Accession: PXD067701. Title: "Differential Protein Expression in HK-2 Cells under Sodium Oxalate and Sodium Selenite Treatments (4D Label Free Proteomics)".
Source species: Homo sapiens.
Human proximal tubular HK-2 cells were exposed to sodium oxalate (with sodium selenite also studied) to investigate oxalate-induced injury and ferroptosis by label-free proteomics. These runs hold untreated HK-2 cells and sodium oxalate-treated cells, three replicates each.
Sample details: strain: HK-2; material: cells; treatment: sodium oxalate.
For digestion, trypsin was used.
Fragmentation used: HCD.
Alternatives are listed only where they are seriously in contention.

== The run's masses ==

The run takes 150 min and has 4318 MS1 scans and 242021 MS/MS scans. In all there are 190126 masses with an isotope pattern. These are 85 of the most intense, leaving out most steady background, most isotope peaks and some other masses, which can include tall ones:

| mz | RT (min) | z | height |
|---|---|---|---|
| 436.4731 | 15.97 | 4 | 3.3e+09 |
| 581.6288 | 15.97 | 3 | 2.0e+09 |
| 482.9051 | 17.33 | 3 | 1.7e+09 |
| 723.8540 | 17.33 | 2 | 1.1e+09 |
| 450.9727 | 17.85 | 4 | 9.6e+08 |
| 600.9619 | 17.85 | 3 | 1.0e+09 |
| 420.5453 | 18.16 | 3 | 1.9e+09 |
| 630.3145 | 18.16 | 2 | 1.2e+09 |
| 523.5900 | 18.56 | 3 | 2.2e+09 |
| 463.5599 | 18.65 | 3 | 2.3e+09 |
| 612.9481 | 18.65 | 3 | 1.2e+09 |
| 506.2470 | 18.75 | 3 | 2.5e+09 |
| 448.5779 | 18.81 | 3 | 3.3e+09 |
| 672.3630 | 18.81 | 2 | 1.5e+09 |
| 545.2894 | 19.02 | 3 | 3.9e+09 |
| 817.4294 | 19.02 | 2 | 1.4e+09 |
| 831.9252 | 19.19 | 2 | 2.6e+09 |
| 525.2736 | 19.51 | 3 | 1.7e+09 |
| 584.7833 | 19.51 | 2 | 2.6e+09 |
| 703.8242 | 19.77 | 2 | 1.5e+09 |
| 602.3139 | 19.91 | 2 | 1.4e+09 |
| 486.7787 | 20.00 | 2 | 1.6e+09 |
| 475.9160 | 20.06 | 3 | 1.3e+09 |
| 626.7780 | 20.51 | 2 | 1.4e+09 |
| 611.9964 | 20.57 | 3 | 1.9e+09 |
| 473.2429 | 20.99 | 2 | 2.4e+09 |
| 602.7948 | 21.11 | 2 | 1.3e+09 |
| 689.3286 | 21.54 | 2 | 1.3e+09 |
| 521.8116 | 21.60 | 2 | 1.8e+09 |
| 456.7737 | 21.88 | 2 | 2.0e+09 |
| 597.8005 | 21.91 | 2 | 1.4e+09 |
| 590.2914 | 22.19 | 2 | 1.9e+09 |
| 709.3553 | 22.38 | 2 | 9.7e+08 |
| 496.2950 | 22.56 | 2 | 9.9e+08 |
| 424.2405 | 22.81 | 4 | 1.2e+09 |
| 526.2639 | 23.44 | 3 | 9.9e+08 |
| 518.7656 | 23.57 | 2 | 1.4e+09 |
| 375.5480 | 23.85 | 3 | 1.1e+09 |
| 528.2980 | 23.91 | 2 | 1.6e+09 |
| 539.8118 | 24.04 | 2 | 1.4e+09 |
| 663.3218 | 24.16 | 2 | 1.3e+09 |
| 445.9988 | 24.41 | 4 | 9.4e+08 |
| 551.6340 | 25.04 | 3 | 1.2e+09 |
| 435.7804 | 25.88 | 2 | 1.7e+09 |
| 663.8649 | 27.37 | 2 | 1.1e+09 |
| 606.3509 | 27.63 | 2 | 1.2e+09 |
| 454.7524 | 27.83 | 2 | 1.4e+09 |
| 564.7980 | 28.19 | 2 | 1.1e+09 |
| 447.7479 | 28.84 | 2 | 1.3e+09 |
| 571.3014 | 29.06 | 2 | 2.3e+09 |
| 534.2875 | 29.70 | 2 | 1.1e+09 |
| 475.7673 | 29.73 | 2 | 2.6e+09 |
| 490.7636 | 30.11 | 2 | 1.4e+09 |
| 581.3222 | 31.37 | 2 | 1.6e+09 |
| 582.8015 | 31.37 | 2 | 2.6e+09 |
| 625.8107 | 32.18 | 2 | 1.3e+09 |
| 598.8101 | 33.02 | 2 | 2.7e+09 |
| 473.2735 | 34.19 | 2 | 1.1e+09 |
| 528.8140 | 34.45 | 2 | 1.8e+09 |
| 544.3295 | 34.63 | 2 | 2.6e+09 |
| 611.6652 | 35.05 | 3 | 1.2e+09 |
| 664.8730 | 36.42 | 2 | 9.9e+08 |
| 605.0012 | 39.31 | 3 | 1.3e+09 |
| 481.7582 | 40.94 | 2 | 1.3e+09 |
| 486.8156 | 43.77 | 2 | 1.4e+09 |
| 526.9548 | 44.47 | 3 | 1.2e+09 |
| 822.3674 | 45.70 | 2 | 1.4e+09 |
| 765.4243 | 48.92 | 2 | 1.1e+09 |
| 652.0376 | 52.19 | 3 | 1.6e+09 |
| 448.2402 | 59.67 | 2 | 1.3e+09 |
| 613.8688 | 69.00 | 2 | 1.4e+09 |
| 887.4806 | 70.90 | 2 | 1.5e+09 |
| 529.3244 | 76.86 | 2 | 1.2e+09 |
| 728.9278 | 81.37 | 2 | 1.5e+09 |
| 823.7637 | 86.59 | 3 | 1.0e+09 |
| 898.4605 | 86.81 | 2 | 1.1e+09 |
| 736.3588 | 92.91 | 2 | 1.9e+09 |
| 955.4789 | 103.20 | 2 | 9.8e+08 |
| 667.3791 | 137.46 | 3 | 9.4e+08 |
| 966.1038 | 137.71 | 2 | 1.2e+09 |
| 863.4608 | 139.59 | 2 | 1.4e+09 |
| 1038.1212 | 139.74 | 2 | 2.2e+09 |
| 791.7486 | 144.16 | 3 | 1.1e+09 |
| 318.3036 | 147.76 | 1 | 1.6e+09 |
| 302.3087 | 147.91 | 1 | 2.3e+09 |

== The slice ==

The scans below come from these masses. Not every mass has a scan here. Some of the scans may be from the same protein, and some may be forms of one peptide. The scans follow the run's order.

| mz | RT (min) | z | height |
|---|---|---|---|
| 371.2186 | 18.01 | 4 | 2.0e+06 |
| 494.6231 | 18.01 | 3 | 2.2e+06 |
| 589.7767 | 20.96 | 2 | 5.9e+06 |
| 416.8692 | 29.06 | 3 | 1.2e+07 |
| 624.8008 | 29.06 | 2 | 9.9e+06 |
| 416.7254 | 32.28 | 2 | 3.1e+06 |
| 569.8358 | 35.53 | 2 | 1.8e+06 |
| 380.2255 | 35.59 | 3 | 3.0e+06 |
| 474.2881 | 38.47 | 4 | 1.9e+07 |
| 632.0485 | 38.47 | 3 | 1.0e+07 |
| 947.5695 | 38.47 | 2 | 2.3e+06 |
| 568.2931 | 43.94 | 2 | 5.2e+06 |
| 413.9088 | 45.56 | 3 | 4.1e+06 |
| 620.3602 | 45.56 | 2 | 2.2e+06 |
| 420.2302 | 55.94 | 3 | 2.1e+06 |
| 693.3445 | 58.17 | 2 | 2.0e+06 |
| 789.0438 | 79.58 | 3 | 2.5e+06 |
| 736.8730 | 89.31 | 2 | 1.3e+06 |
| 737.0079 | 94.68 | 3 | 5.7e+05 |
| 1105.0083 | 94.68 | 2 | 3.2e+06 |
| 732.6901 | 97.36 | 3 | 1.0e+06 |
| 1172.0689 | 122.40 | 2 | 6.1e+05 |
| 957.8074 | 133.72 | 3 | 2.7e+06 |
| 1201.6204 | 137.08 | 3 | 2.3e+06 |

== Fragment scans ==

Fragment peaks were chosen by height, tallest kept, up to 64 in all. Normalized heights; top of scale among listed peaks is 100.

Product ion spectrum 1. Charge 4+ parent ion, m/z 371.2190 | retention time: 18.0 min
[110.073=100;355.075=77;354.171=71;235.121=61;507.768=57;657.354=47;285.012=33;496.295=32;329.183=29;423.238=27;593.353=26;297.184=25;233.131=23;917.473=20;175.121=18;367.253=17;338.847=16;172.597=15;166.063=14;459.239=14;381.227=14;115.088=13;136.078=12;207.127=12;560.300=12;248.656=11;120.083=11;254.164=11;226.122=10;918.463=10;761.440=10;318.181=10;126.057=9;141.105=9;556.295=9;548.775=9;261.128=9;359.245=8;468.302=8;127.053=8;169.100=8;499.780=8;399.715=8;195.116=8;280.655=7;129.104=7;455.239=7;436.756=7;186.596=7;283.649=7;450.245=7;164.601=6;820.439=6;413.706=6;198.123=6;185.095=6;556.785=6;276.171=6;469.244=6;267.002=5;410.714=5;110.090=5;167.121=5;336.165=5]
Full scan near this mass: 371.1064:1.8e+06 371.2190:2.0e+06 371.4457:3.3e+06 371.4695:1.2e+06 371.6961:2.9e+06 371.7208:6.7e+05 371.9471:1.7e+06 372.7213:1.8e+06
Putative peptide: RPLEPQPAPHLAR
ID confidence: high, 99%
Other contenders: none found
Fragment assignments:
[110.073=100 (immonium H);355.075=77 (n/a);354.171=71 (n/a);235.121=61 (n/a);507.768=57 (n/a);657.354=47 (n/a);285.012=33 (n/a);496.295=32 (b4);329.183=29 (n/a);423.238=27 (n/a);593.353=26 (y5);297.184=25 (y5^2);233.131=23 (n/a);917.473=20 (n/a);175.121=18 (y1);367.253=17 (b3);338.847=16 (n/a);172.597=15 (n/a);166.063=14 (n/a);459.239=14 (n/a);381.227=14 (y7^2);115.088=13 (n/a);136.078=12 (n/a);207.127=12 (n/a);560.300=12 (n/a);248.656=11 (y4^2);120.083=11 (n/a);254.164=11 (b2);226.122=10 (n/a);918.463=10 (n/a);761.440=10 (y7);318.181=10 (n/a);126.057=9 (n/a);141.105=9 (n/a);556.295=9 (n/a);548.775=9 (n/a);261.128=9 (n/a);359.245=8 (y3);468.302=8 (n/a);127.053=8 (n/a);169.100=8 (n/a);499.780=8 (n/a);399.715=8 (n/a);195.116=8 (n/a);280.655=7 (n/a);129.104=7 (n/a);455.239=7 (n/a);436.756=7 (n/a);186.596=7 (n/a);283.649=7 (n/a);450.245=7 (n/a);164.601=6 (n/a);820.439=6 (n/a);413.706=6 (n/a);198.123=6 (n/a);185.095=6 (n/a);556.785=6 (n/a);276.171=6 (n/a);469.244=6 (n/a);267.002=5 (n/a);410.714=5 (n/a);110.090=5 (n/a);167.121=5 (n/a);336.165=5 (n/a)]

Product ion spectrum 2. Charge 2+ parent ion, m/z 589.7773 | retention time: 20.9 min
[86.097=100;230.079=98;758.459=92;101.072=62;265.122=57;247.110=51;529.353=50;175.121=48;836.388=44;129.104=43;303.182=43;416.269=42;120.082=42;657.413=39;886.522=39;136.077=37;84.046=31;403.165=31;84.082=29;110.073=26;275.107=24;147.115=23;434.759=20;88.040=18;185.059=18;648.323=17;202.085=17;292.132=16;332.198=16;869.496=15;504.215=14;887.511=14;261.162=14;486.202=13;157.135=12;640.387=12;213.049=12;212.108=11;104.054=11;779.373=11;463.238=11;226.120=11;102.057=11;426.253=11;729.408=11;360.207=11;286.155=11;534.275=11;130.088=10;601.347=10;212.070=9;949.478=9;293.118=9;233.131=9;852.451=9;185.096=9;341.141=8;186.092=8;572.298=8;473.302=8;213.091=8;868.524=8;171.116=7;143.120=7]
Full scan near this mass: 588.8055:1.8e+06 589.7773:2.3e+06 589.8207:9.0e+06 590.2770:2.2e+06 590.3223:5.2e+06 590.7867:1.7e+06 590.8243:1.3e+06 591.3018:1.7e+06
Putative peptide: DNIGMNAMANK
ID confidence: high, 99%
Other contenders: none found
Fragment assignments:
[86.097=100 (immonium L/I);230.079=98 (b2);758.459=92 (n/a);101.072=62 (n/a);265.122=57 (n/a);247.110=51 (n/a);529.353=50 (n/a);175.121=48 (n/a);836.388=44 (y8);129.104=43 (y1-H2O);303.182=43 (n/a);416.269=42 (n/a);120.082=42 (n/a);657.413=39 (n/a);886.522=39 (n/a);136.077=37 (n/a);84.046=31 (n/a);403.165=31 (n/a);84.082=29 (immonium K-NH3);110.073=26 (n/a);275.107=24 (n/a);147.115=23 (y1);434.759=20 (n/a);88.040=18 (a1);185.059=18 (n/a);648.323=17 (y6);202.085=17 (a2);292.132=16 (n/a);332.198=16 (y3);869.496=15 (n/a);504.215=14 (n/a);887.511=14 (n/a);261.162=14 (y2);486.202=13 (n/a);157.135=12 (n/a);640.387=12 (n/a);213.049=12 (b2-NH3);212.108=11 (n/a);104.054=11 (immonium M);779.373=11 (y7);463.238=11 (y4);226.120=11 (n/a);102.057=11 (n/a);426.253=11 (n/a);729.408=11 (n/a);360.207=11 (n/a);286.155=11 (n/a);534.275=11 (y5);130.088=10 (y1-NH3);601.347=10 (n/a);212.070=9 (b2-H2O);949.478=9 (y9);293.118=9 (n/a);233.131=9 (n/a);852.451=9 (n/a);185.096=9 (n/a);341.141=8 (n/a);186.092=8 (n/a);572.298=8 (n/a);473.302=8 (n/a);213.091=8 (n/a);868.524=8 (n/a);171.116=7 (n/a);143.120=7 (n/a)]

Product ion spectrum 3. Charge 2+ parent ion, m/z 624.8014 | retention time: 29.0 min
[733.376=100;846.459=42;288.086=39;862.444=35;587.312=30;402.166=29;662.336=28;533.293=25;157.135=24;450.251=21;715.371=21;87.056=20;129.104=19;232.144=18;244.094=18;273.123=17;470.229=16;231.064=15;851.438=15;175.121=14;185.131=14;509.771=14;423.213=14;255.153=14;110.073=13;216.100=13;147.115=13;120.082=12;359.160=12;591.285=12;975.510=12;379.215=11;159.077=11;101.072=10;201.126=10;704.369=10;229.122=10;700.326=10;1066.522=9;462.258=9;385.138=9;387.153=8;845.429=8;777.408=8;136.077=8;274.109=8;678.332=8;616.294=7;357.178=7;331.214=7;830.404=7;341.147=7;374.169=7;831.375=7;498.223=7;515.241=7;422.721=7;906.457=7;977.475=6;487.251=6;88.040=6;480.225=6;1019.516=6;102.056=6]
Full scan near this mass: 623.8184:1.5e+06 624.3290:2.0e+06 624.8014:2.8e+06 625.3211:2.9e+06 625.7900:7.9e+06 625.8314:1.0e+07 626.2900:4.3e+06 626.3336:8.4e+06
Putative peptide: DDGVQFHAFGR
ID confidence: high, 98%
Other contenders: none found
Fragment assignments:
[733.376=100 (n/a);846.459=42 (n/a);288.086=39 (b3);862.444=35 (y7);587.312=30 (y5);402.166=29 (n/a);662.336=28 (n/a);533.293=25 (n/a);157.135=24 (n/a);450.251=21 (y4);715.371=21 (n/a);87.056=20 (n/a);129.104=19 (n/a);232.144=18 (y2);244.094=18 (n/a);273.123=17 (n/a);470.229=16 (n/a);231.064=15 (b2);851.438=15 (n/a);175.121=14 (y1);185.131=14 (n/a);509.771=14 (y9^2);423.213=14 (y7-NH3^2);255.153=14 (n/a);110.073=13 (immonium H);216.100=13 (n/a);147.115=13 (n/a);120.082=12 (immonium F);359.160=12 (a4);591.285=12 (n/a);975.510=12 (n/a);379.215=11 (y3);159.077=11 (n/a);101.072=10 (immonium Q);201.126=10 (n/a);704.369=10 (n/a);229.122=10 (n/a);700.326=10 (n/a);1066.522=9 (n/a);462.258=9 (n/a);385.138=9 (n/a);387.153=8 (b4);845.429=8 (n/a);777.408=8 (n/a);136.077=8 (n/a);274.109=8 (n/a);678.332=8 (n/a);616.294=7 (n/a);357.178=7 (n/a);331.214=7 (n/a);830.404=7 (n/a);341.147=7 (n/a);374.169=7 (n/a);831.375=7 (n/a);498.223=7 (n/a);515.241=7 (n/a);422.721=7 (n/a);906.457=7 (n/a);977.475=6 (n/a);487.251=6 (n/a);88.040=6 (a1);480.225=6 (n/a);1019.516=6 (n/a);102.056=6 (n/a)]

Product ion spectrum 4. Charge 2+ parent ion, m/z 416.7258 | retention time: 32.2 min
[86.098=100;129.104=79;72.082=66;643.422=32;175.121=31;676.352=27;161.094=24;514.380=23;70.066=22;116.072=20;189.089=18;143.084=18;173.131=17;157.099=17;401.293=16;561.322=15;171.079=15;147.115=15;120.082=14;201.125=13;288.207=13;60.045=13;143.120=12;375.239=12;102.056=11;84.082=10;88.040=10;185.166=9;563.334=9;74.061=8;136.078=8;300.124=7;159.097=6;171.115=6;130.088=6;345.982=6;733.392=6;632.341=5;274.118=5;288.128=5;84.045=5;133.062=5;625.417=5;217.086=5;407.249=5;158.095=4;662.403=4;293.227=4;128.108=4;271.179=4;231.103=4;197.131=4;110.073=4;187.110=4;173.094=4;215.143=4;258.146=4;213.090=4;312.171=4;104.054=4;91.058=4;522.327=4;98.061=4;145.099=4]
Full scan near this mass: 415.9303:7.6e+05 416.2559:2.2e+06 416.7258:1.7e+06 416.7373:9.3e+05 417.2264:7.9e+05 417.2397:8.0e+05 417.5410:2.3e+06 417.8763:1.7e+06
Putative peptide: GVDWSLR
ID confidence: high, 98%
Other contenders: none found
Fragment assignments:
[86.098=100 (immonium L/I);129.104=79 (a2);72.082=66 (immonium V);643.422=32 (n/a);175.121=31 (y1);676.352=27 (y5);161.094=24 (n/a);514.380=23 (n/a);70.066=22 (n/a);116.072=20 (n/a);189.089=18 (n/a);143.084=18 (n/a);173.131=17 (internal SL-CO);157.099=17 (b2);401.293=16 (n/a);561.322=15 (y4);171.079=15 (n/a);147.115=15 (n/a);120.082=14 (n/a);201.125=13 (internal SL);288.207=13 (y2);60.045=13 (immonium S);143.120=12 (n/a);375.239=12 (y3);102.056=11 (n/a);84.082=10 (n/a);88.040=10 (immonium D);185.166=9 (n/a);563.334=9 (n/a);74.061=8 (n/a);136.078=8 (n/a);300.124=7 (n/a);159.097=6 (immonium W);171.115=6 (n/a);130.088=6 (n/a);345.982=6 (n/a);733.392=6 (n/a);632.341=5 (n/a);274.118=5 (n/a);288.128=5 (n/a);84.045=5 (n/a);133.062=5 (n/a);625.417=5 (n/a);217.086=5 (n/a);407.249=5 (n/a);158.095=4 (y1-NH3);662.403=4 (n/a);293.227=4 (n/a);128.108=4 (n/a);271.179=4 (y2-NH3);231.103=4 (n/a);197.131=4 (n/a);110.073=4 (n/a);187.110=4 (n/a);173.094=4 (n/a);215.143=4 (n/a);258.146=4 (n/a);213.090=4 (n/a);312.171=4 (n/a);104.054=4 (n/a);91.058=4 (n/a);522.327=4 (n/a);98.061=4 (n/a);145.099=4 (n/a)]

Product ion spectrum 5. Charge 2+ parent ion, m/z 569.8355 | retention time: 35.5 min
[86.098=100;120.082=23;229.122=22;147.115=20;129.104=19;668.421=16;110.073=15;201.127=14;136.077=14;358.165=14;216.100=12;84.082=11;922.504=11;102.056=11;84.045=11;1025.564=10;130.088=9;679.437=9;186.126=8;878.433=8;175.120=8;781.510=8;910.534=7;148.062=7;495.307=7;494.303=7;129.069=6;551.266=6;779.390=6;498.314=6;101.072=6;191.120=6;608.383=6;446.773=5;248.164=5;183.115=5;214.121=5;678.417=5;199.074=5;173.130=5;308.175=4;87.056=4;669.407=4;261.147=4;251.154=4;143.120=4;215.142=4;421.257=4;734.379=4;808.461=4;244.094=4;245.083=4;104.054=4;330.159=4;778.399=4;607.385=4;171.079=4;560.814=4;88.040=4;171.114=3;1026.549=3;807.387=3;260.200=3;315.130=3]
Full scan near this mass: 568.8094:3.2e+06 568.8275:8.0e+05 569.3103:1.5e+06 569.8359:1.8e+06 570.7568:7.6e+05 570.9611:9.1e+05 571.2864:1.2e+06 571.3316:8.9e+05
Putative peptide: LDELGIHLTK
ID confidence: high, 99%
Other contenders: none found
Fragment assignments:
[86.098=100 (immonium L/I);120.082=23 (n/a);229.122=22 (b2);147.115=20 (y1);129.104=19 (y1-H2O);668.421=16 (y6);110.073=15 (immonium H);201.127=14 (a2);136.077=14 (n/a);358.165=14 (b3);216.100=12 (n/a);84.082=11 (immonium K-NH3);922.504=11 (n/a);102.056=11 (immonium E);84.045=11 (immonium E-H2O);1025.564=10 (y9);130.088=9 (y1-NH3);679.437=9 (n/a);186.126=8 (n/a);878.433=8 (n/a);175.120=8 (n/a);781.510=8 (y7);910.534=7 (y8);148.062=7 (n/a);495.307=7 (n/a);494.303=7 (n/a);129.069=6 (n/a);551.266=6 (n/a);779.390=6 (n/a);498.314=6 (y4);101.072=6 (n/a);191.120=6 (n/a);608.383=6 (n/a);446.773=5 (y8-H2O^2);248.164=5 (y2);183.115=5 (n/a);214.121=5 (n/a);678.417=5 (n/a);199.074=5 (n/a);173.130=5 (n/a);308.175=4 (internal GIH);87.056=4 (n/a);669.407=4 (n/a);261.147=4 (n/a);251.154=4 (internal IH);143.120=4 (internal LG-CO);215.142=4 (internal LT);421.257=4 (internal LGIH);734.379=4 (n/a);808.461=4 (n/a);244.094=4 (n/a);245.083=4 (n/a);104.054=4 (n/a);330.159=4 (n/a);778.399=4 (b7);607.385=4 (n/a);171.079=4 (n/a);560.814=4 (prec-H2O^2);88.040=4 (immonium D);171.114=3 (internal LG);1026.549=3 (n/a);807.387=3 (n/a);260.200=3 (n/a);315.130=3 (n/a)]

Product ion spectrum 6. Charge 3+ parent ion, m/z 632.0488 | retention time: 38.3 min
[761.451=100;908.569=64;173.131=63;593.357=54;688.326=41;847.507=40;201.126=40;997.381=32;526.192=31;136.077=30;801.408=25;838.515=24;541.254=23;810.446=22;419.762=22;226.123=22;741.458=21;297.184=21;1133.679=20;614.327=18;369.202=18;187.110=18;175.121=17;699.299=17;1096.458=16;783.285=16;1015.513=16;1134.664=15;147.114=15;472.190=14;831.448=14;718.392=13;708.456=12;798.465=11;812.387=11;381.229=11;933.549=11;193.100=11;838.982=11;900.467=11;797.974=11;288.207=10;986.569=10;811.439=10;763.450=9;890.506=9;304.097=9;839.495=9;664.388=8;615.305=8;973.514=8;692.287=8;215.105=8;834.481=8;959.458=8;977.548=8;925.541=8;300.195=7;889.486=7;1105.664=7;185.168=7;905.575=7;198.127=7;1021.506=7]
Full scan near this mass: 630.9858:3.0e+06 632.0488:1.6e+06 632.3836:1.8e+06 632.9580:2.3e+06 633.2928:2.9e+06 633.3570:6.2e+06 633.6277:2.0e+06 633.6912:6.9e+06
Relative to scan 1, this peptide measures about 412.28 Da heavier. The peaks in common include scan 1's y1, y5, y5^2, y7 and y7^2. Moved by the same mass: that scan's b4 to 908.569 (b8 here).
Putative peptide: SIVIRPLEPQPAPHLAR
ID confidence: high, 99%
Other contenders: none found
Fragment assignments:
[761.451=100 (y7);908.569=64 (b8);173.131=63 (a2);593.357=54 (y5);688.326=41 (n/a);847.507=40 (y15^2);201.126=40 (b2);997.381=32 (n/a);526.192=31 (n/a);136.077=30 (n/a);801.408=25 (n/a);838.515=24 (n/a);541.254=23 (n/a);810.446=22 (n/a);419.762=22 (n/a);226.123=22 (internal PQ);741.458=21 (n/a);297.184=21 (y5^2);1133.679=20 (b10);614.327=18 (n/a);369.202=18 (n/a);187.110=18 (n/a);175.121=17 (y1);699.299=17 (n/a);1096.458=16 (n/a);783.285=16 (n/a);1015.513=16 (n/a);1134.664=15 (n/a);147.114=15 (n/a);472.190=14 (n/a);831.448=14 (n/a);718.392=13 (n/a);708.456=12 (n/a);798.465=11 (n/a);812.387=11 (n/a);381.229=11 (y7^2);933.549=11 (n/a);193.100=11 (n/a);838.982=11 (n/a);900.467=11 (n/a);797.974=11 (y14^2);288.207=10 (n/a);986.569=10 (y9);811.439=10 (n/a);763.450=9 (n/a);890.506=9 (n/a);304.097=9 (n/a);839.495=9 (n/a);664.388=8 (y6);615.305=8 (n/a);973.514=8 (n/a);692.287=8 (n/a);215.105=8 (n/a);834.481=8 (n/a);959.458=8 (n/a);977.548=8 (n/a);925.541=8 (n/a);300.195=7 (b3);889.486=7 (n/a);1105.664=7 (n/a);185.168=7 (n/a);905.575=7 (n/a);198.127=7 (internal PQ-CO);1021.506=7 (n/a)]
Probably co-isolated: HDGSEPC[+57.0215]VDVLFGDGHR (3+), giving 369.202 (y3), 526.192 (b5), 541.254 (y5), 688.326 (y6), 783.285 (b7), 801.408 (y7), 997.381 (b9), 1015.513 (y9)

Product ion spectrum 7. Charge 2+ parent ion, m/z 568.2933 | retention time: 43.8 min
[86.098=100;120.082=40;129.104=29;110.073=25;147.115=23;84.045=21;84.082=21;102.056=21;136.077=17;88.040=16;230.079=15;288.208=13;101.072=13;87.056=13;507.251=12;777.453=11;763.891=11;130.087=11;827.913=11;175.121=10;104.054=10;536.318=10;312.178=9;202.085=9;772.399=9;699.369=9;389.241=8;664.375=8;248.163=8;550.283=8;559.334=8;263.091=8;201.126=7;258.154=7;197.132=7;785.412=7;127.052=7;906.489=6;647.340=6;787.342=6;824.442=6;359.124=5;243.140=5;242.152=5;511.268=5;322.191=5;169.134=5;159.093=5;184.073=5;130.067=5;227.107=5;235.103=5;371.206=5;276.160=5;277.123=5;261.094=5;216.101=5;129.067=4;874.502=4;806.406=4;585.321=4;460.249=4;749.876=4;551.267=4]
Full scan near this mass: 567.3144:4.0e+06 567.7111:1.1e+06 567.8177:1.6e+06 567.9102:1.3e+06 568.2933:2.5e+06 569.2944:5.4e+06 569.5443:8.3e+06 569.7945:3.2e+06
Putative peptide: NDELQFLEK
ID confidence: high, 99%
Other contenders: none found
Fragment assignments:
[86.098=100 (immonium L/I);120.082=40 (immonium F);129.104=29 (y1-H2O);110.073=25 (n/a);147.115=23 (y1);84.045=21 (immonium E-H2O);84.082=21 (immonium K-NH3);102.056=21 (immonium E);136.077=17 (n/a);88.040=16 (immonium D);230.079=15 (b2);288.208=13 (n/a);101.072=13 (immonium Q);87.056=13 (a1);507.251=12 (n/a);777.453=11 (y6);763.891=11 (n/a);130.087=11 (y1-NH3);827.913=11 (n/a);175.121=10 (n/a);104.054=10 (n/a);536.318=10 (y4);312.178=9 (n/a);202.085=9 (a2);772.399=9 (n/a);699.369=9 (n/a);389.241=8 (y3);664.375=8 (y5);248.163=8 (n/a);550.283=8 (n/a);559.334=8 (n/a);263.091=8 (n/a);201.126=7 (n/a);258.154=7 (n/a);197.132=7 (n/a);785.412=7 (n/a);127.052=7 (n/a);906.489=6 (y7);647.340=6 (y5-NH3);787.342=6 (n/a);824.442=6 (n/a);359.124=5 (b3);243.140=5 (n/a);242.152=5 (n/a);511.268=5 (y8^2);322.191=5 (n/a);169.134=5 (n/a);159.093=5 (n/a);184.073=5 (n/a);130.067=5 (n/a);227.107=5 (n/a);235.103=5 (n/a);371.206=5 (n/a);276.160=5 (y2);277.123=5 (n/a);261.094=5 (n/a);216.101=5 (n/a);129.067=4 (n/a);874.502=4 (n/a);806.406=4 (n/a);585.321=4 (n/a);460.249=4 (n/a);749.876=4 (n/a);551.267=4 (n/a)]

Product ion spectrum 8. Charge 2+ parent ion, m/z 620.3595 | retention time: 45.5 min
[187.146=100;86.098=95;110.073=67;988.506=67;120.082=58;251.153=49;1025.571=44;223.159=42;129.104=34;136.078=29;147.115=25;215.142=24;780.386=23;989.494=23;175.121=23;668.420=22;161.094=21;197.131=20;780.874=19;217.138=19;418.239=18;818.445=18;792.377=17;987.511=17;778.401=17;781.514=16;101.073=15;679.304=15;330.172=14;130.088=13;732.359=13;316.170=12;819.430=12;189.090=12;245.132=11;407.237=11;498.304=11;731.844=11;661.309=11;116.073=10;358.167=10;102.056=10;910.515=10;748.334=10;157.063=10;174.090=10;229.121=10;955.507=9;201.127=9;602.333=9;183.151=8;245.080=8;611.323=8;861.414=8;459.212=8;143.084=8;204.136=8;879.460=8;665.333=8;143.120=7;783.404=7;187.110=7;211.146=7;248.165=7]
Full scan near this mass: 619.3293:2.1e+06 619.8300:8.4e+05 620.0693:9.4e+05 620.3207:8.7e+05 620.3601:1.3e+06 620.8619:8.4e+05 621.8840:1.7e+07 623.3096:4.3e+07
Against scan 5, the neutral mass is about 101.05 Da heavier. Recurring here: that scan's y1, y2, y4, y6, y7 and y9. Shifted by that mass: scan 5's b2 to 330.172 (b3 here), b3 to 459.212 (b4 here), b7 to 879.460 (b8 here).
Putative peptide: TLDELGIHLTK
ID confidence: high, 99%
Other contenders: none found
Fragment assignments:
[187.146=100 (a2);86.098=95 (immonium L/I);110.073=67 (immonium H);988.506=67 (n/a);120.082=58 (n/a);251.153=49 (n/a);1025.571=44 (y9);223.159=42 (n/a);129.104=34 (y1-H2O);136.078=29 (n/a);147.115=25 (y1);215.142=24 (b2);780.386=23 (n/a);989.494=23 (n/a);175.121=23 (n/a);668.420=22 (y6);161.094=21 (n/a);197.131=20 (b2-H2O);780.874=19 (n/a);217.138=19 (n/a);418.239=18 (n/a);818.445=18 (n/a);792.377=17 (n/a);987.511=17 (n/a);778.401=17 (n/a);781.514=16 (y7);101.073=15 (n/a);679.304=15 (n/a);330.172=14 (b3);130.088=13 (y1-NH3);732.359=13 (n/a);316.170=12 (n/a);819.430=12 (n/a);189.090=12 (n/a);245.132=11 (n/a);407.237=11 (n/a);498.304=11 (y4);731.844=11 (n/a);661.309=11 (n/a);116.073=10 (n/a);358.167=10 (internal LDE);102.056=10 (immonium E);910.515=10 (n/a);748.334=10 (n/a);157.063=10 (n/a);174.090=10 (n/a);229.121=10 (n/a);955.507=9 (n/a);201.127=9 (n/a);602.333=9 (n/a);183.151=8 (n/a);245.080=8 (n/a);611.323=8 (b6-H2O);861.414=8 (n/a);459.212=8 (b4);143.084=8 (n/a);204.136=8 (n/a);879.460=8 (b8);665.333=8 (n/a);143.120=7 (n/a);783.404=7 (n/a);187.110=7 (n/a);211.146=7 (n/a);248.165=7 (y2)]

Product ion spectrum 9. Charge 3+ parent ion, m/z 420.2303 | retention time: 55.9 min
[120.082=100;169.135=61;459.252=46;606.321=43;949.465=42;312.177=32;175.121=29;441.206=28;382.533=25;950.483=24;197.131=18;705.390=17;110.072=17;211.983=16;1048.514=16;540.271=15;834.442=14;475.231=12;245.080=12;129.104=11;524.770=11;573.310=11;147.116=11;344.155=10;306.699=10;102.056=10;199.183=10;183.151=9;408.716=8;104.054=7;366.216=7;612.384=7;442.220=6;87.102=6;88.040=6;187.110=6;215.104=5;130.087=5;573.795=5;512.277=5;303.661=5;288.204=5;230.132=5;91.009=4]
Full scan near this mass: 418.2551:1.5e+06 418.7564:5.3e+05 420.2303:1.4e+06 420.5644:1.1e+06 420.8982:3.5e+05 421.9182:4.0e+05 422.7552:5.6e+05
Putative peptide: IPVDEVFFHR
ID confidence: high, 99%
Other contenders: none found
Fragment assignments:
[120.082=100 (immonium F);169.135=61 (internal PV-CO);459.252=46 (y3);606.321=43 (y4);949.465=42 (y7);312.177=32 (y2);175.121=29 (y1);441.206=28 (internal PVDE);382.533=25 (y9^3);950.483=24 (n/a);197.131=18 (internal PV);705.390=17 (y5);110.072=17 (immonium H);211.983=16 (n/a);1048.514=16 (y8);540.271=15 (internal PVDEV);834.442=14 (y6);475.231=12 (y7^2);245.080=12 (internal DE);129.104=11 (n/a);524.770=11 (y8^2);573.310=11 (n/a);147.116=11 (n/a);344.155=10 (n/a);306.699=10 (n/a);102.056=10 (immonium E);199.183=10 (n/a);183.151=9 (a2);408.716=8 (y6-H2O^2);104.054=7 (n/a);366.216=7 (n/a);612.384=7 (n/a);442.220=6 (y3-NH3);87.102=6 (n/a);88.040=6 (immonium D);187.110=6 (internal VD-CO);215.104=5 (internal VD);130.087=5 (n/a);573.795=5 (n/a);512.277=5 (n/a);303.661=5 (y4^2);288.204=5 (n/a);230.132=5 (y3^2);91.009=4 (n/a)]

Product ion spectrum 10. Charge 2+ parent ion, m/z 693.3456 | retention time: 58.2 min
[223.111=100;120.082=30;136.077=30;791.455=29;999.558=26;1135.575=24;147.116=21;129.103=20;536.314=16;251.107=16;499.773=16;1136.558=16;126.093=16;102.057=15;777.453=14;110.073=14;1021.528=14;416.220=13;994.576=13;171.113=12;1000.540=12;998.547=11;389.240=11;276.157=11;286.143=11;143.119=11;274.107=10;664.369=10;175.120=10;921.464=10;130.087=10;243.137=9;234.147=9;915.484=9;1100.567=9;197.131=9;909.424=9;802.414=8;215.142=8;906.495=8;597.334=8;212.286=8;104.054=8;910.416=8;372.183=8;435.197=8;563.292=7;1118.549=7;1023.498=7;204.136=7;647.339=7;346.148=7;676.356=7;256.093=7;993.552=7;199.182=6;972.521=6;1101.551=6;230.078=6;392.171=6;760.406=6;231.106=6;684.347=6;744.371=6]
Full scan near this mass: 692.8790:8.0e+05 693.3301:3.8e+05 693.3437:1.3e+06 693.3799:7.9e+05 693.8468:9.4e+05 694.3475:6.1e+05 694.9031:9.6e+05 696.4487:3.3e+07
Compared with scan 7, this peptide measures about 250.10 Da heavier. Recurring here: scan 7's y1, y2, y3, y4, y5, y6 and y7.
Putative peptide: SYNDELQFLEK
ID confidence: high, 99%
Other contenders: none found
Fragment assignments:
[223.111=100 (a2);120.082=30 (immonium F);136.077=30 (immonium Y);791.455=29 (n/a);999.558=26 (n/a);1135.575=24 (y9);147.116=21 (y1);129.103=20 (y1-H2O);536.314=16 (y4);251.107=16 (b2);499.773=16 (n/a);1136.558=16 (n/a);126.093=16 (n/a);102.057=15 (immonium E);777.453=14 (y6);110.073=14 (n/a);1021.528=14 (y8);416.220=13 (n/a);994.576=13 (n/a);171.113=12 (n/a);1000.540=12 (n/a);998.547=11 (n/a);389.240=11 (y3);276.157=11 (y2);286.143=11 (n/a);143.119=11 (n/a);274.107=10 (n/a);664.369=10 (y5);175.120=10 (n/a);921.464=10 (n/a);130.087=10 (y1-NH3);243.137=9 (n/a);234.147=9 (n/a);915.484=9 (n/a);1100.567=9 (n/a);197.131=9 (n/a);909.424=9 (n/a);802.414=8 (n/a);215.142=8 (n/a);906.495=8 (y7);597.334=8 (n/a);212.286=8 (n/a);104.054=8 (n/a);910.416=8 (n/a);372.183=8 (n/a);435.197=8 (n/a);563.292=7 (n/a);1118.549=7 (y9-NH3);1023.498=7 (n/a);204.136=7 (n/a);647.339=7 (y5-NH3);346.148=7 (n/a);676.356=7 (n/a);256.093=7 (n/a);993.552=7 (n/a);199.182=6 (n/a);972.521=6 (n/a);1101.551=6 (n/a);230.078=6 (n/a);392.171=6 (n/a);760.406=6 (n/a);231.106=6 (n/a);684.347=6 (n/a);744.371=6 (n/a)]

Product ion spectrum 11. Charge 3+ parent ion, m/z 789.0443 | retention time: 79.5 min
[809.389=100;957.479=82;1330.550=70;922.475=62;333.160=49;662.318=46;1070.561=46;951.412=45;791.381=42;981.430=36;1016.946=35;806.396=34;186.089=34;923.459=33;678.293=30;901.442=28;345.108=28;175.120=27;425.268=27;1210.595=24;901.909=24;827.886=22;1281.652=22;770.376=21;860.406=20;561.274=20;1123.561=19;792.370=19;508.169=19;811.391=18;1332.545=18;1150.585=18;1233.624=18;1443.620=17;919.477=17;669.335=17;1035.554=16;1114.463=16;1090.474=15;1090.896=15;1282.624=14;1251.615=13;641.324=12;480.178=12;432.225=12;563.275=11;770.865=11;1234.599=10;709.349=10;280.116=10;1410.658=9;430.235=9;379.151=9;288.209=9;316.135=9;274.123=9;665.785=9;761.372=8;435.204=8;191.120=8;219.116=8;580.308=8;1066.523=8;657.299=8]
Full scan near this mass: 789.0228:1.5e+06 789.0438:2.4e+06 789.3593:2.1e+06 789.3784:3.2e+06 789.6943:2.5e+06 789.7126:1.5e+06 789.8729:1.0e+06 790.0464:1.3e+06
Putative peptide: RYDQDLC[+57.0215]YTDILFTEQER
ID confidence: high, 99%
Other contenders: none found
Fragment assignments:
[809.389=100 (y6);957.479=82 (n/a);1330.550=70 (b10);922.475=62 (y7);333.160=49 (n/a);662.318=46 (y5);1070.561=46 (n/a);951.412=45 (b7);791.381=42 (b6);981.430=36 (n/a);1016.946=35 (n/a);806.396=34 (n/a);186.089=34 (n/a);923.459=33 (n/a);678.293=30 (b5);901.442=28 (n/a);345.108=28 (n/a);175.120=27 (y1);425.268=27 (n/a);1210.595=24 (n/a);901.909=24 (y14^2);827.886=22 (n/a);1281.652=22 (n/a);770.376=21 (n/a);860.406=20 (n/a);561.274=20 (y4);1123.561=19 (n/a);792.370=19 (y6-NH3);508.169=19 (n/a);811.391=18 (n/a);1332.545=18 (n/a);1150.585=18 (y9);1233.624=18 (y10-H2O);1443.620=17 (b11);919.477=17 (n/a);669.335=17 (n/a);1035.554=16 (y8);1114.463=16 (b8);1090.474=15 (n/a);1090.896=15 (n/a);1282.624=14 (n/a);1251.615=13 (y10);641.324=12 (n/a);480.178=12 (n/a);432.225=12 (y3);563.275=11 (n/a);770.865=11 (n/a);1234.599=10 (y10-NH3);709.349=10 (n/a);280.116=10 (n/a);1410.658=9 (n/a);430.235=9 (n/a);379.151=9 (n/a);288.209=9 (n/a);316.135=9 (n/a);274.123=9 (n/a);665.785=9 (b10^2);761.372=8 (n/a);435.204=8 (b3);191.120=8 (n/a);219.116=8 (n/a);580.308=8 (n/a);1066.523=8 (n/a);657.299=8 (n/a)]
Probably co-isolated: NAFAC[+57.0215]FDEEASGFIHEDHLR (3+), giving 186.089 (b2), 333.160 (b3), 425.268 (y3), 669.335 (y5), 806.396 (y6), 1281.652 (y11)

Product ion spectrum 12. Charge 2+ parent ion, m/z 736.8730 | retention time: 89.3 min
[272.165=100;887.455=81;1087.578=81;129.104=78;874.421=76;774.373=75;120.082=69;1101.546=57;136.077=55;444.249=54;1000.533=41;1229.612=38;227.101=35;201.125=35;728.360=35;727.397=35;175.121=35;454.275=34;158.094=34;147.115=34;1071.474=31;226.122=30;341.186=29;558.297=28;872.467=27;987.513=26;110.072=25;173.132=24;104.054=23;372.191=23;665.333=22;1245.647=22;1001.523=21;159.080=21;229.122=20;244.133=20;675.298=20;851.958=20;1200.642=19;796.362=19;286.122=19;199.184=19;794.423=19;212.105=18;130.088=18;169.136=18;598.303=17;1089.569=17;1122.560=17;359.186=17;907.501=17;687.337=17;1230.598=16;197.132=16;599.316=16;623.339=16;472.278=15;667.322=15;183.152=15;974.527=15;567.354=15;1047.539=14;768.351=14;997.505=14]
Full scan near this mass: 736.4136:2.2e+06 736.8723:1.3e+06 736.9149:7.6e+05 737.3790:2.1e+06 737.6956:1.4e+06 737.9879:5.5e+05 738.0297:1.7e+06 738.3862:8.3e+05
Putative peptide: DKQNIFEFFER
ID confidence: high, 99%
Other contenders: none found
Fragment assignments:
[272.165=100 (n/a);887.455=81 (n/a);1087.578=81 (n/a);129.104=78 (n/a);874.421=76 (y6);774.373=75 (n/a);120.082=69 (immonium F);1101.546=57 (y8);136.077=55 (n/a);444.249=54 (n/a);1000.533=41 (n/a);1229.612=38 (y9);227.101=35 (b2-NH3);201.125=35 (n/a);728.360=35 (prec-NH3^2);727.397=35 (n/a);175.121=35 (y1);454.275=34 (n/a);158.094=34 (y1-NH3);147.115=34 (n/a);1071.474=31 (n/a);226.122=30 (b2-H2O);341.186=29 (n/a);558.297=28 (n/a);872.467=27 (n/a);987.513=26 (y7);110.072=25 (n/a);173.132=24 (n/a);104.054=23 (n/a);372.191=23 (b3);665.333=22 (n/a);1245.647=22 (n/a);1001.523=21 (n/a);159.080=21 (n/a);229.122=20 (n/a);244.133=20 (b2);675.298=20 (n/a);851.958=20 (n/a);1200.642=19 (n/a);796.362=19 (n/a);286.122=19 (n/a);199.184=19 (n/a);794.423=19 (n/a);212.105=18 (n/a);130.088=18 (n/a);169.136=18 (n/a);598.303=17 (y4);1089.569=17 (n/a);1122.560=17 (n/a);359.186=17 (n/a);907.501=17 (n/a);687.337=17 (n/a);1230.598=16 (n/a);197.132=16 (n/a);599.316=16 (b5);623.339=16 (n/a);472.278=15 (n/a);667.322=15 (n/a);183.152=15 (n/a);974.527=15 (n/a);567.354=15 (n/a);1047.539=14 (n/a);768.351=14 (n/a);997.505=14 (n/a)]

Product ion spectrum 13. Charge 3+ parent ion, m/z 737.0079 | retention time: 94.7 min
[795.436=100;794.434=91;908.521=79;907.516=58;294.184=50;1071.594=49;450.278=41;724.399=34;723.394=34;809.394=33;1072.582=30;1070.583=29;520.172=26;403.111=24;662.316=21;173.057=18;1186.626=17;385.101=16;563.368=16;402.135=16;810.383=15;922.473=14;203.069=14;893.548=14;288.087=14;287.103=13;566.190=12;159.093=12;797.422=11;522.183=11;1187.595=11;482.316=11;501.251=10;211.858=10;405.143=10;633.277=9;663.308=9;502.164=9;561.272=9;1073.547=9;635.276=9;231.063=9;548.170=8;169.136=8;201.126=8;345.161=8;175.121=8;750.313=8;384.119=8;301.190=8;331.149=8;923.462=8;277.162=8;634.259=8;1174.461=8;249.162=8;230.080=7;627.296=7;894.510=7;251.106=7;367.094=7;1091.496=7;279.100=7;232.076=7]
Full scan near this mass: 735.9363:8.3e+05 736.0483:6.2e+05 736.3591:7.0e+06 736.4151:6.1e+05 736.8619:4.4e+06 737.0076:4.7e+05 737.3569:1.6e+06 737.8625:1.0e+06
Against scan 11, the neutral mass is about 156.11 Da lighter. Shared peaks include scan 11's y1, y4, y5, y6 and y7. Shifted by that mass: that scan's b3 to 279.100 (b2 here), b5 to 522.183 (b4 here), b6 to 635.276 (b5 here), b10 to 1174.461 (b9 here).
Putative peptide: YDQDLC[+57.0215]YTDILFTEQER
ID confidence: fairly high, 90%
Other contenders: none found
Fragment assignments:
[795.436=100 (n/a);794.434=91 (n/a);908.521=79 (n/a);907.516=58 (n/a);294.184=50 (n/a);1071.594=49 (n/a);450.278=41 (n/a);724.399=34 (n/a);723.394=34 (n/a);809.394=33 (y6);1072.582=30 (n/a);1070.583=29 (n/a);520.172=26 (n/a);403.111=24 (n/a);662.316=21 (y5);173.057=18 (n/a);1186.626=17 (n/a);385.101=16 (n/a);563.368=16 (n/a);402.135=16 (n/a);810.383=15 (n/a);922.473=14 (y7);203.069=14 (n/a);893.548=14 (n/a);288.087=14 (n/a);287.103=13 (n/a);566.190=12 (n/a);159.093=12 (n/a);797.422=11 (n/a);522.183=11 (b4);1187.595=11 (n/a);482.316=11 (n/a);501.251=10 (n/a);211.858=10 (n/a);405.143=10 (n/a);633.277=9 (n/a);663.308=9 (n/a);502.164=9 (n/a);561.272=9 (y4);1073.547=9 (n/a);635.276=9 (b5);231.063=9 (n/a);548.170=8 (n/a);169.136=8 (n/a);201.126=8 (n/a);345.161=8 (n/a);175.121=8 (y1);750.313=8 (n/a);384.119=8 (n/a);301.190=8 (n/a);331.149=8 (n/a);923.462=8 (n/a);277.162=8 (n/a);634.259=8 (n/a);1174.461=8 (b9);249.162=8 (n/a);230.080=7 (n/a);627.296=7 (n/a);894.510=7 (n/a);251.106=7 (a2);367.094=7 (n/a);1091.496=7 (n/a);279.100=7 (b2);232.076=7 (n/a)]

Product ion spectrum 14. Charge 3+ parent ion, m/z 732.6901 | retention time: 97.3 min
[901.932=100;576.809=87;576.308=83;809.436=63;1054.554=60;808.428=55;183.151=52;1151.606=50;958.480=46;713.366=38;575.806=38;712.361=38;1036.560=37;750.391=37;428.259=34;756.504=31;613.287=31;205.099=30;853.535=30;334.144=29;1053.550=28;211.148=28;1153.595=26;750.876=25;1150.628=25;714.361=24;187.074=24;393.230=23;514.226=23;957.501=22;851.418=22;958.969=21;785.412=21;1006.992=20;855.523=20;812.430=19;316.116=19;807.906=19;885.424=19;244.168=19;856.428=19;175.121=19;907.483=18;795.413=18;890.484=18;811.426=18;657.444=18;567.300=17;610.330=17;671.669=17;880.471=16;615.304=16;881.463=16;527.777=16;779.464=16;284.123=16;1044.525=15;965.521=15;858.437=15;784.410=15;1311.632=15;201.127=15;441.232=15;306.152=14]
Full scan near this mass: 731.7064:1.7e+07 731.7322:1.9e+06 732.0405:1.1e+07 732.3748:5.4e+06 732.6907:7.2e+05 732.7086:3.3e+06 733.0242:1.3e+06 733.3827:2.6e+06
Putative peptide: FGEFTGFVDMC[+57.0215]VQHIPSPK
ID confidence: low, 60%
Other contenders: none found
Fragment assignments:
[901.932=100 (n/a);576.809=87 (n/a);576.308=83 (n/a);809.436=63 (n/a);1054.554=60 (n/a);808.428=55 (n/a);183.151=52 (n/a);1151.606=50 (n/a);958.480=46 (n/a);713.366=38 (n/a);575.806=38 (n/a);712.361=38 (n/a);1036.560=37 (n/a);750.391=37 (n/a);428.259=34 (y4);756.504=31 (n/a);613.287=31 (n/a);205.099=30 (b2);853.535=30 (n/a);334.144=29 (b3);1053.550=28 (n/a);211.148=28 (n/a);1153.595=26 (n/a);750.876=25 (n/a);1150.628=25 (n/a);714.361=24 (n/a);187.074=24 (n/a);393.230=23 (n/a);514.226=23 (n/a);957.501=22 (n/a);851.418=22 (n/a);958.969=21 (n/a);785.412=21 (n/a);1006.992=20 (n/a);855.523=20 (n/a);812.430=19 (n/a);316.116=19 (n/a);807.906=19 (y14^2);885.424=19 (b8);244.168=19 (y2);856.428=19 (n/a);175.121=19 (n/a);907.483=18 (n/a);795.413=18 (n/a);890.484=18 (n/a);811.426=18 (n/a);657.444=18 (n/a);567.300=17 (n/a);610.330=17 (n/a);671.669=17 (n/a);880.471=16 (n/a);615.304=16 (n/a);881.463=16 (n/a);527.777=16 (n/a);779.464=16 (n/a);284.123=16 (n/a);1044.525=15 (n/a);965.521=15 (n/a);858.437=15 (n/a);784.410=15 (n/a);1311.632=15 (y11);201.127=15 (n/a);441.232=15 (n/a);306.152=14 (a3)]

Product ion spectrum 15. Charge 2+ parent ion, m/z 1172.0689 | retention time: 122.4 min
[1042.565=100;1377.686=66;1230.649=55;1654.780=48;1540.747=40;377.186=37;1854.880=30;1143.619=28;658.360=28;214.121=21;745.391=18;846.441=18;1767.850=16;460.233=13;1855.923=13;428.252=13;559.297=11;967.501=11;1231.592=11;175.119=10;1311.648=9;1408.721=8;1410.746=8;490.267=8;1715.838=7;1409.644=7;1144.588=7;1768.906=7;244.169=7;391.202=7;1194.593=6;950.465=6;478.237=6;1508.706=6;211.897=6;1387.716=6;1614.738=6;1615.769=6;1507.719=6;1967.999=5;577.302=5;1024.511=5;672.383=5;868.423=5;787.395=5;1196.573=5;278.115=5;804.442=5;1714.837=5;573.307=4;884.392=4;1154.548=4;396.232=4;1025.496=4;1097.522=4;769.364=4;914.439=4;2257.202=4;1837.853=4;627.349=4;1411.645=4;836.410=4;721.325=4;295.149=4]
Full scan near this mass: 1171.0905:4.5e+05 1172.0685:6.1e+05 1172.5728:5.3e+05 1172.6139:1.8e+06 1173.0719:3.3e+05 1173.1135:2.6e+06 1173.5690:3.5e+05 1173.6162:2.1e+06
Putative peptide: FFGEFTGFVDMC[+57.0215]VQHIPSPK
ID confidence: fairly high, 90%
Other contenders: none found
Fragment assignments:
[1042.565=100 (n/a);1377.686=66 (n/a);1230.649=55 (n/a);1654.780=48 (n/a);1540.747=40 (y13-NH3);377.186=37 (n/a);1854.880=30 (n/a);1143.619=28 (n/a);658.360=28 (n/a);214.121=21 (n/a);745.391=18 (n/a);846.441=18 (n/a);1767.850=16 (n/a);460.233=13 (n/a);1855.923=13 (n/a);428.252=13 (y4);559.297=11 (n/a);967.501=11 (n/a);1231.592=11 (n/a);175.119=10 (n/a);1311.648=9 (y11);1408.721=8 (n/a);1410.746=8 (n/a);490.267=8 (n/a);1715.838=7 (y15);1409.644=7 (n/a);1144.588=7 (n/a);1768.906=7 (n/a);244.169=7 (y2);391.202=7 (n/a);1194.593=6 (n/a);950.465=6 (n/a);478.237=6 (n/a);1508.706=6 (n/a);211.897=6 (n/a);1387.716=6 (n/a);1614.738=6 (n/a);1615.769=6 (n/a);1507.719=6 (n/a);1967.999=5 (n/a);577.302=5 (n/a);1024.511=5 (n/a);672.383=5 (n/a);868.423=5 (n/a);787.395=5 (n/a);1196.573=5 (y10);278.115=5 (n/a);804.442=5 (n/a);1714.837=5 (n/a);573.307=4 (n/a);884.392=4 (n/a);1154.548=4 (n/a);396.232=4 (n/a);1025.496=4 (n/a);1097.522=4 (n/a);769.364=4 (n/a);914.439=4 (n/a);2257.202=4 (n/a);1837.853=4 (n/a);627.349=4 (n/a);1411.645=4 (n/a);836.410=4 (n/a);721.325=4 (n/a);295.149=4 (b2)]

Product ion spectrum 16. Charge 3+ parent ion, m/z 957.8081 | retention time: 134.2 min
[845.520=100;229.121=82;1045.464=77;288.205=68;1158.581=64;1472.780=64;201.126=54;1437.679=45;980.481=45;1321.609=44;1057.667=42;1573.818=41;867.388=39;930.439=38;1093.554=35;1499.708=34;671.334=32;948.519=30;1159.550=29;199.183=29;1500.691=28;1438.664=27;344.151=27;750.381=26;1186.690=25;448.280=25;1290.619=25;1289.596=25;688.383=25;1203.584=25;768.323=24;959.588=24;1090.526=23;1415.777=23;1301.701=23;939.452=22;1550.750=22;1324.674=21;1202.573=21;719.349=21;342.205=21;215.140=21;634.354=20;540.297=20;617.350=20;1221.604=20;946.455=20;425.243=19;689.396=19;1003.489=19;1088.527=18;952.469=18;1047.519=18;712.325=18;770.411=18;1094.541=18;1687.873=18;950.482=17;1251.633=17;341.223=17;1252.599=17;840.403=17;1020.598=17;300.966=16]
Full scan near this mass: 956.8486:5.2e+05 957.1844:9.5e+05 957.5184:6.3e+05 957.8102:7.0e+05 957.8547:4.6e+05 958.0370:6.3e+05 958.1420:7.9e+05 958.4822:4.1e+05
Putative peptide: VEESGEHVILGTGELYLDC[+57.0215]VMHDLR
ID confidence: high, 99%
Other contenders: none found
Fragment assignments:
[845.520=100 (n/a);229.121=82 (b2);1045.464=77 (y8);288.205=68 (y2);1158.581=64 (n/a);1472.780=64 (n/a);201.126=54 (a2);1437.679=45 (b14);980.481=45 (b9);1321.609=44 (y10);1057.667=42 (n/a);1573.818=41 (n/a);867.388=39 (b8);930.439=38 (y7);1093.554=35 (b10);1499.708=34 (n/a);671.334=32 (y5);948.519=30 (n/a);1159.550=29 (n/a);199.183=29 (n/a);1500.691=28 (n/a);1438.664=27 (n/a);344.151=27 (n/a);750.381=26 (n/a);1186.690=25 (n/a);448.280=25 (n/a);1290.619=25 (b13-H2O);1289.596=25 (n/a);688.383=25 (n/a);1203.584=25 (n/a);768.323=24 (b7);959.588=24 (n/a);1090.526=23 (n/a);1415.777=23 (n/a);1301.701=23 (n/a);939.452=22 (n/a);1550.750=22 (b15);1324.674=21 (n/a);1202.573=21 (n/a);719.349=21 (b14^2);342.205=21 (n/a);215.140=21 (n/a);634.354=20 (n/a);540.297=20 (y4);617.350=20 (n/a);1221.604=20 (n/a);946.455=20 (y16^2);425.243=19 (n/a);689.396=19 (n/a);1003.489=19 (n/a);1088.527=18 (n/a);952.469=18 (n/a);1047.519=18 (n/a);712.325=18 (n/a);770.411=18 (y6);1094.541=18 (n/a);1687.873=18 (n/a);950.482=17 (n/a);1251.633=17 (b12);341.223=17 (n/a);1252.599=17 (n/a);840.403=17 (n/a);1020.598=17 (n/a);300.966=16 (n/a)]
Probably co-isolated: EVLTGNDEVIGQVLSTLK (2+), giving 342.205 (b3), 448.280 (y4), 845.520 (y8), 1057.667 (y10), 1415.777 (y13)

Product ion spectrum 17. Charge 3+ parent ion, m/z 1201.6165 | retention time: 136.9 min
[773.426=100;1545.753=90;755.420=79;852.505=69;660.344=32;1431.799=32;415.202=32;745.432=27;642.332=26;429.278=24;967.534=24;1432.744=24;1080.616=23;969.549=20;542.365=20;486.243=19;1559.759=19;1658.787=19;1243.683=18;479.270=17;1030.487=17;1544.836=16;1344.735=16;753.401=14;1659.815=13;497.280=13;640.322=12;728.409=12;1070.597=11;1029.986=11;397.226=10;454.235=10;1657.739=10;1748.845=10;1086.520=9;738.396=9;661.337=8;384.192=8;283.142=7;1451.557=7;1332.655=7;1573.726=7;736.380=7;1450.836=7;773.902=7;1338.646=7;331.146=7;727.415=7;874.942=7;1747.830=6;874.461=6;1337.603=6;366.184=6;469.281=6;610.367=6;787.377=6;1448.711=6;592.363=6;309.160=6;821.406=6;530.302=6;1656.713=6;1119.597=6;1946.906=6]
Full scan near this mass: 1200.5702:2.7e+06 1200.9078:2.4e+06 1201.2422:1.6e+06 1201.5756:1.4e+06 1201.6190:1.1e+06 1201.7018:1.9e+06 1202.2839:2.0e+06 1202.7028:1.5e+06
Putative peptide: DLWAPAADTHEGHITSDLQLSTYLDPALELGPR
ID confidence: fairly high, 90%
Other contenders: none found
Fragment assignments:
[773.426=100 (n/a);1545.753=90 (n/a);755.420=79 (n/a);852.505=69 (y8);660.344=32 (n/a);1431.799=32 (n/a);415.202=32 (b3);745.432=27 (n/a);642.332=26 (n/a);429.278=24 (n/a);967.534=24 (y9);1432.744=24 (n/a);1080.616=23 (y10);969.549=20 (n/a);542.365=20 (n/a);486.243=19 (b4);1559.759=19 (n/a);1658.787=19 (n/a);1243.683=18 (y11);479.270=17 (n/a);1030.487=17 (b19^2 isotope);1544.836=16 (y14);1344.735=16 (y12);753.401=14 (n/a);1659.815=13 (n/a);497.280=13 (n/a);640.322=12 (n/a);728.409=12 (n/a);1070.597=11 (n/a);1029.986=11 (b19^2);397.226=10 (n/a);454.235=10 (n/a);1657.739=10 (n/a);1748.845=10 (n/a);1086.520=9 (b20^2);738.396=9 (n/a);661.337=8 (n/a);384.192=8 (n/a);283.142=7 (n/a);1451.557=7 (n/a);1332.655=7 (n/a);1573.726=7 (n/a);736.380=7 (n/a);1450.836=7 (n/a);773.902=7 (n/a);1338.646=7 (n/a);331.146=7 (n/a);727.415=7 (n/a);874.942=7 (n/a);1747.830=6 (n/a);874.461=6 (n/a);1337.603=6 (n/a);366.184=6 (n/a);469.281=6 (n/a);610.367=6 (n/a);787.377=6 (n/a);1448.711=6 (n/a);592.363=6 (n/a);309.160=6 (n/a);821.406=6 (n/a);530.302=6 (n/a);1656.713=6 (n/a);1119.597=6 (n/a);1946.906=6 (n/a)]

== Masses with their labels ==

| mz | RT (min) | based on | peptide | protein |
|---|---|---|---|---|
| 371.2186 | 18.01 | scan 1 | RPLEPQPAPHLAR | EFTUD2 |
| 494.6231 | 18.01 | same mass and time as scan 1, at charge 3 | RPLEPQPAPHLAR | EFTUD2 |
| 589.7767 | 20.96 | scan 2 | DNIGMNAMANK | CEBPZ |
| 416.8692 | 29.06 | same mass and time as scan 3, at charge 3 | DDGVQFHAFGR | EFTUD2 |
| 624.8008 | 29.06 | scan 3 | DDGVQFHAFGR | EFTUD2 |
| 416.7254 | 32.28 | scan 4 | GVDWSLR | RTCB |
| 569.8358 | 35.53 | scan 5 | LDELGIHLTK | EFTUD2 |
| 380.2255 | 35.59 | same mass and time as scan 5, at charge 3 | LDELGIHLTK | EFTUD2 |
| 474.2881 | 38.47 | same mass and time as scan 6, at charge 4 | SIVIRPLEPQPAPHLAR | EFTUD2 |
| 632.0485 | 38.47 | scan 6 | SIVIRPLEPQPAPHLAR | EFTUD2 |
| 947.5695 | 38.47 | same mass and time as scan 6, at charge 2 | SIVIRPLEPQPAPHLAR | EFTUD2 |
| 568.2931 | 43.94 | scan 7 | NDELQFLEK | RTCB |
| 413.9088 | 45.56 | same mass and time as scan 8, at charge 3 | TLDELGIHLTK | EFTUD2 |
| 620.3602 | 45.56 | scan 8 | TLDELGIHLTK | EFTUD2 |
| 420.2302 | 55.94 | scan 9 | IPVDEVFFHR | CEBPZ |
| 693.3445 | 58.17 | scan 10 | SYNDELQFLEK | RTCB |
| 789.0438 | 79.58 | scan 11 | RYDQDLC[+57.0215]YTDILFTEQER | EFTUD2 |
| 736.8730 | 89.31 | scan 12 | DKQNIFEFFER | CEBPZ |
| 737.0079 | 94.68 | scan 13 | YDQDLC[+57.0215]YTDILFTEQER | EFTUD2 |
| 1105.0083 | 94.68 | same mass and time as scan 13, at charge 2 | YDQDLC[+57.0215]YTDILFTEQER | EFTUD2 |
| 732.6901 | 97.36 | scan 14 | FGEFTGFVDMC[+57.0215]VQHIPSPK (uncertain) | EFTUD2, if the peptide is right |
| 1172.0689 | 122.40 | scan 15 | FFGEFTGFVDMC[+57.0215]VQHIPSPK | EFTUD2 |
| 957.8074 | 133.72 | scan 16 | VEESGEHVILGTGELYLDC[+57.0215]VMHDLR | EFTUD2 |
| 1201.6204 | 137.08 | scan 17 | DLWAPAADTHEGHITSDLQLSTYLDPALELGPR | ATP6AP1 |

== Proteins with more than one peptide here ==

- Scans 1, 3, 5, 6, 8, 11, 13, 15 and 16: 9 peptides of 116 kDa U5 small nuclear ribonucleoprotein component (EFTUD2, Q15029). These scans cover residues 160-177, 395-405, 423-442, 485-495, 621-645 and 915-931 of its 972 residues. Scan 14 may belong here too.
- Scans 2, 9 and 12: 3 peptides of CCAAT/enhancer-binding protein zeta (CEBPZ, Q03701). These scans cover residues 162-172, 807-816 and 995-1005 of its 1054 residues.
- Scans 4, 7 and 10: 3 peptides of RNA-splicing ligase RtcB homolog (RTCB, Q9Y3I0). These scans cover residues 4-14 and 175-181 of its 505 residues.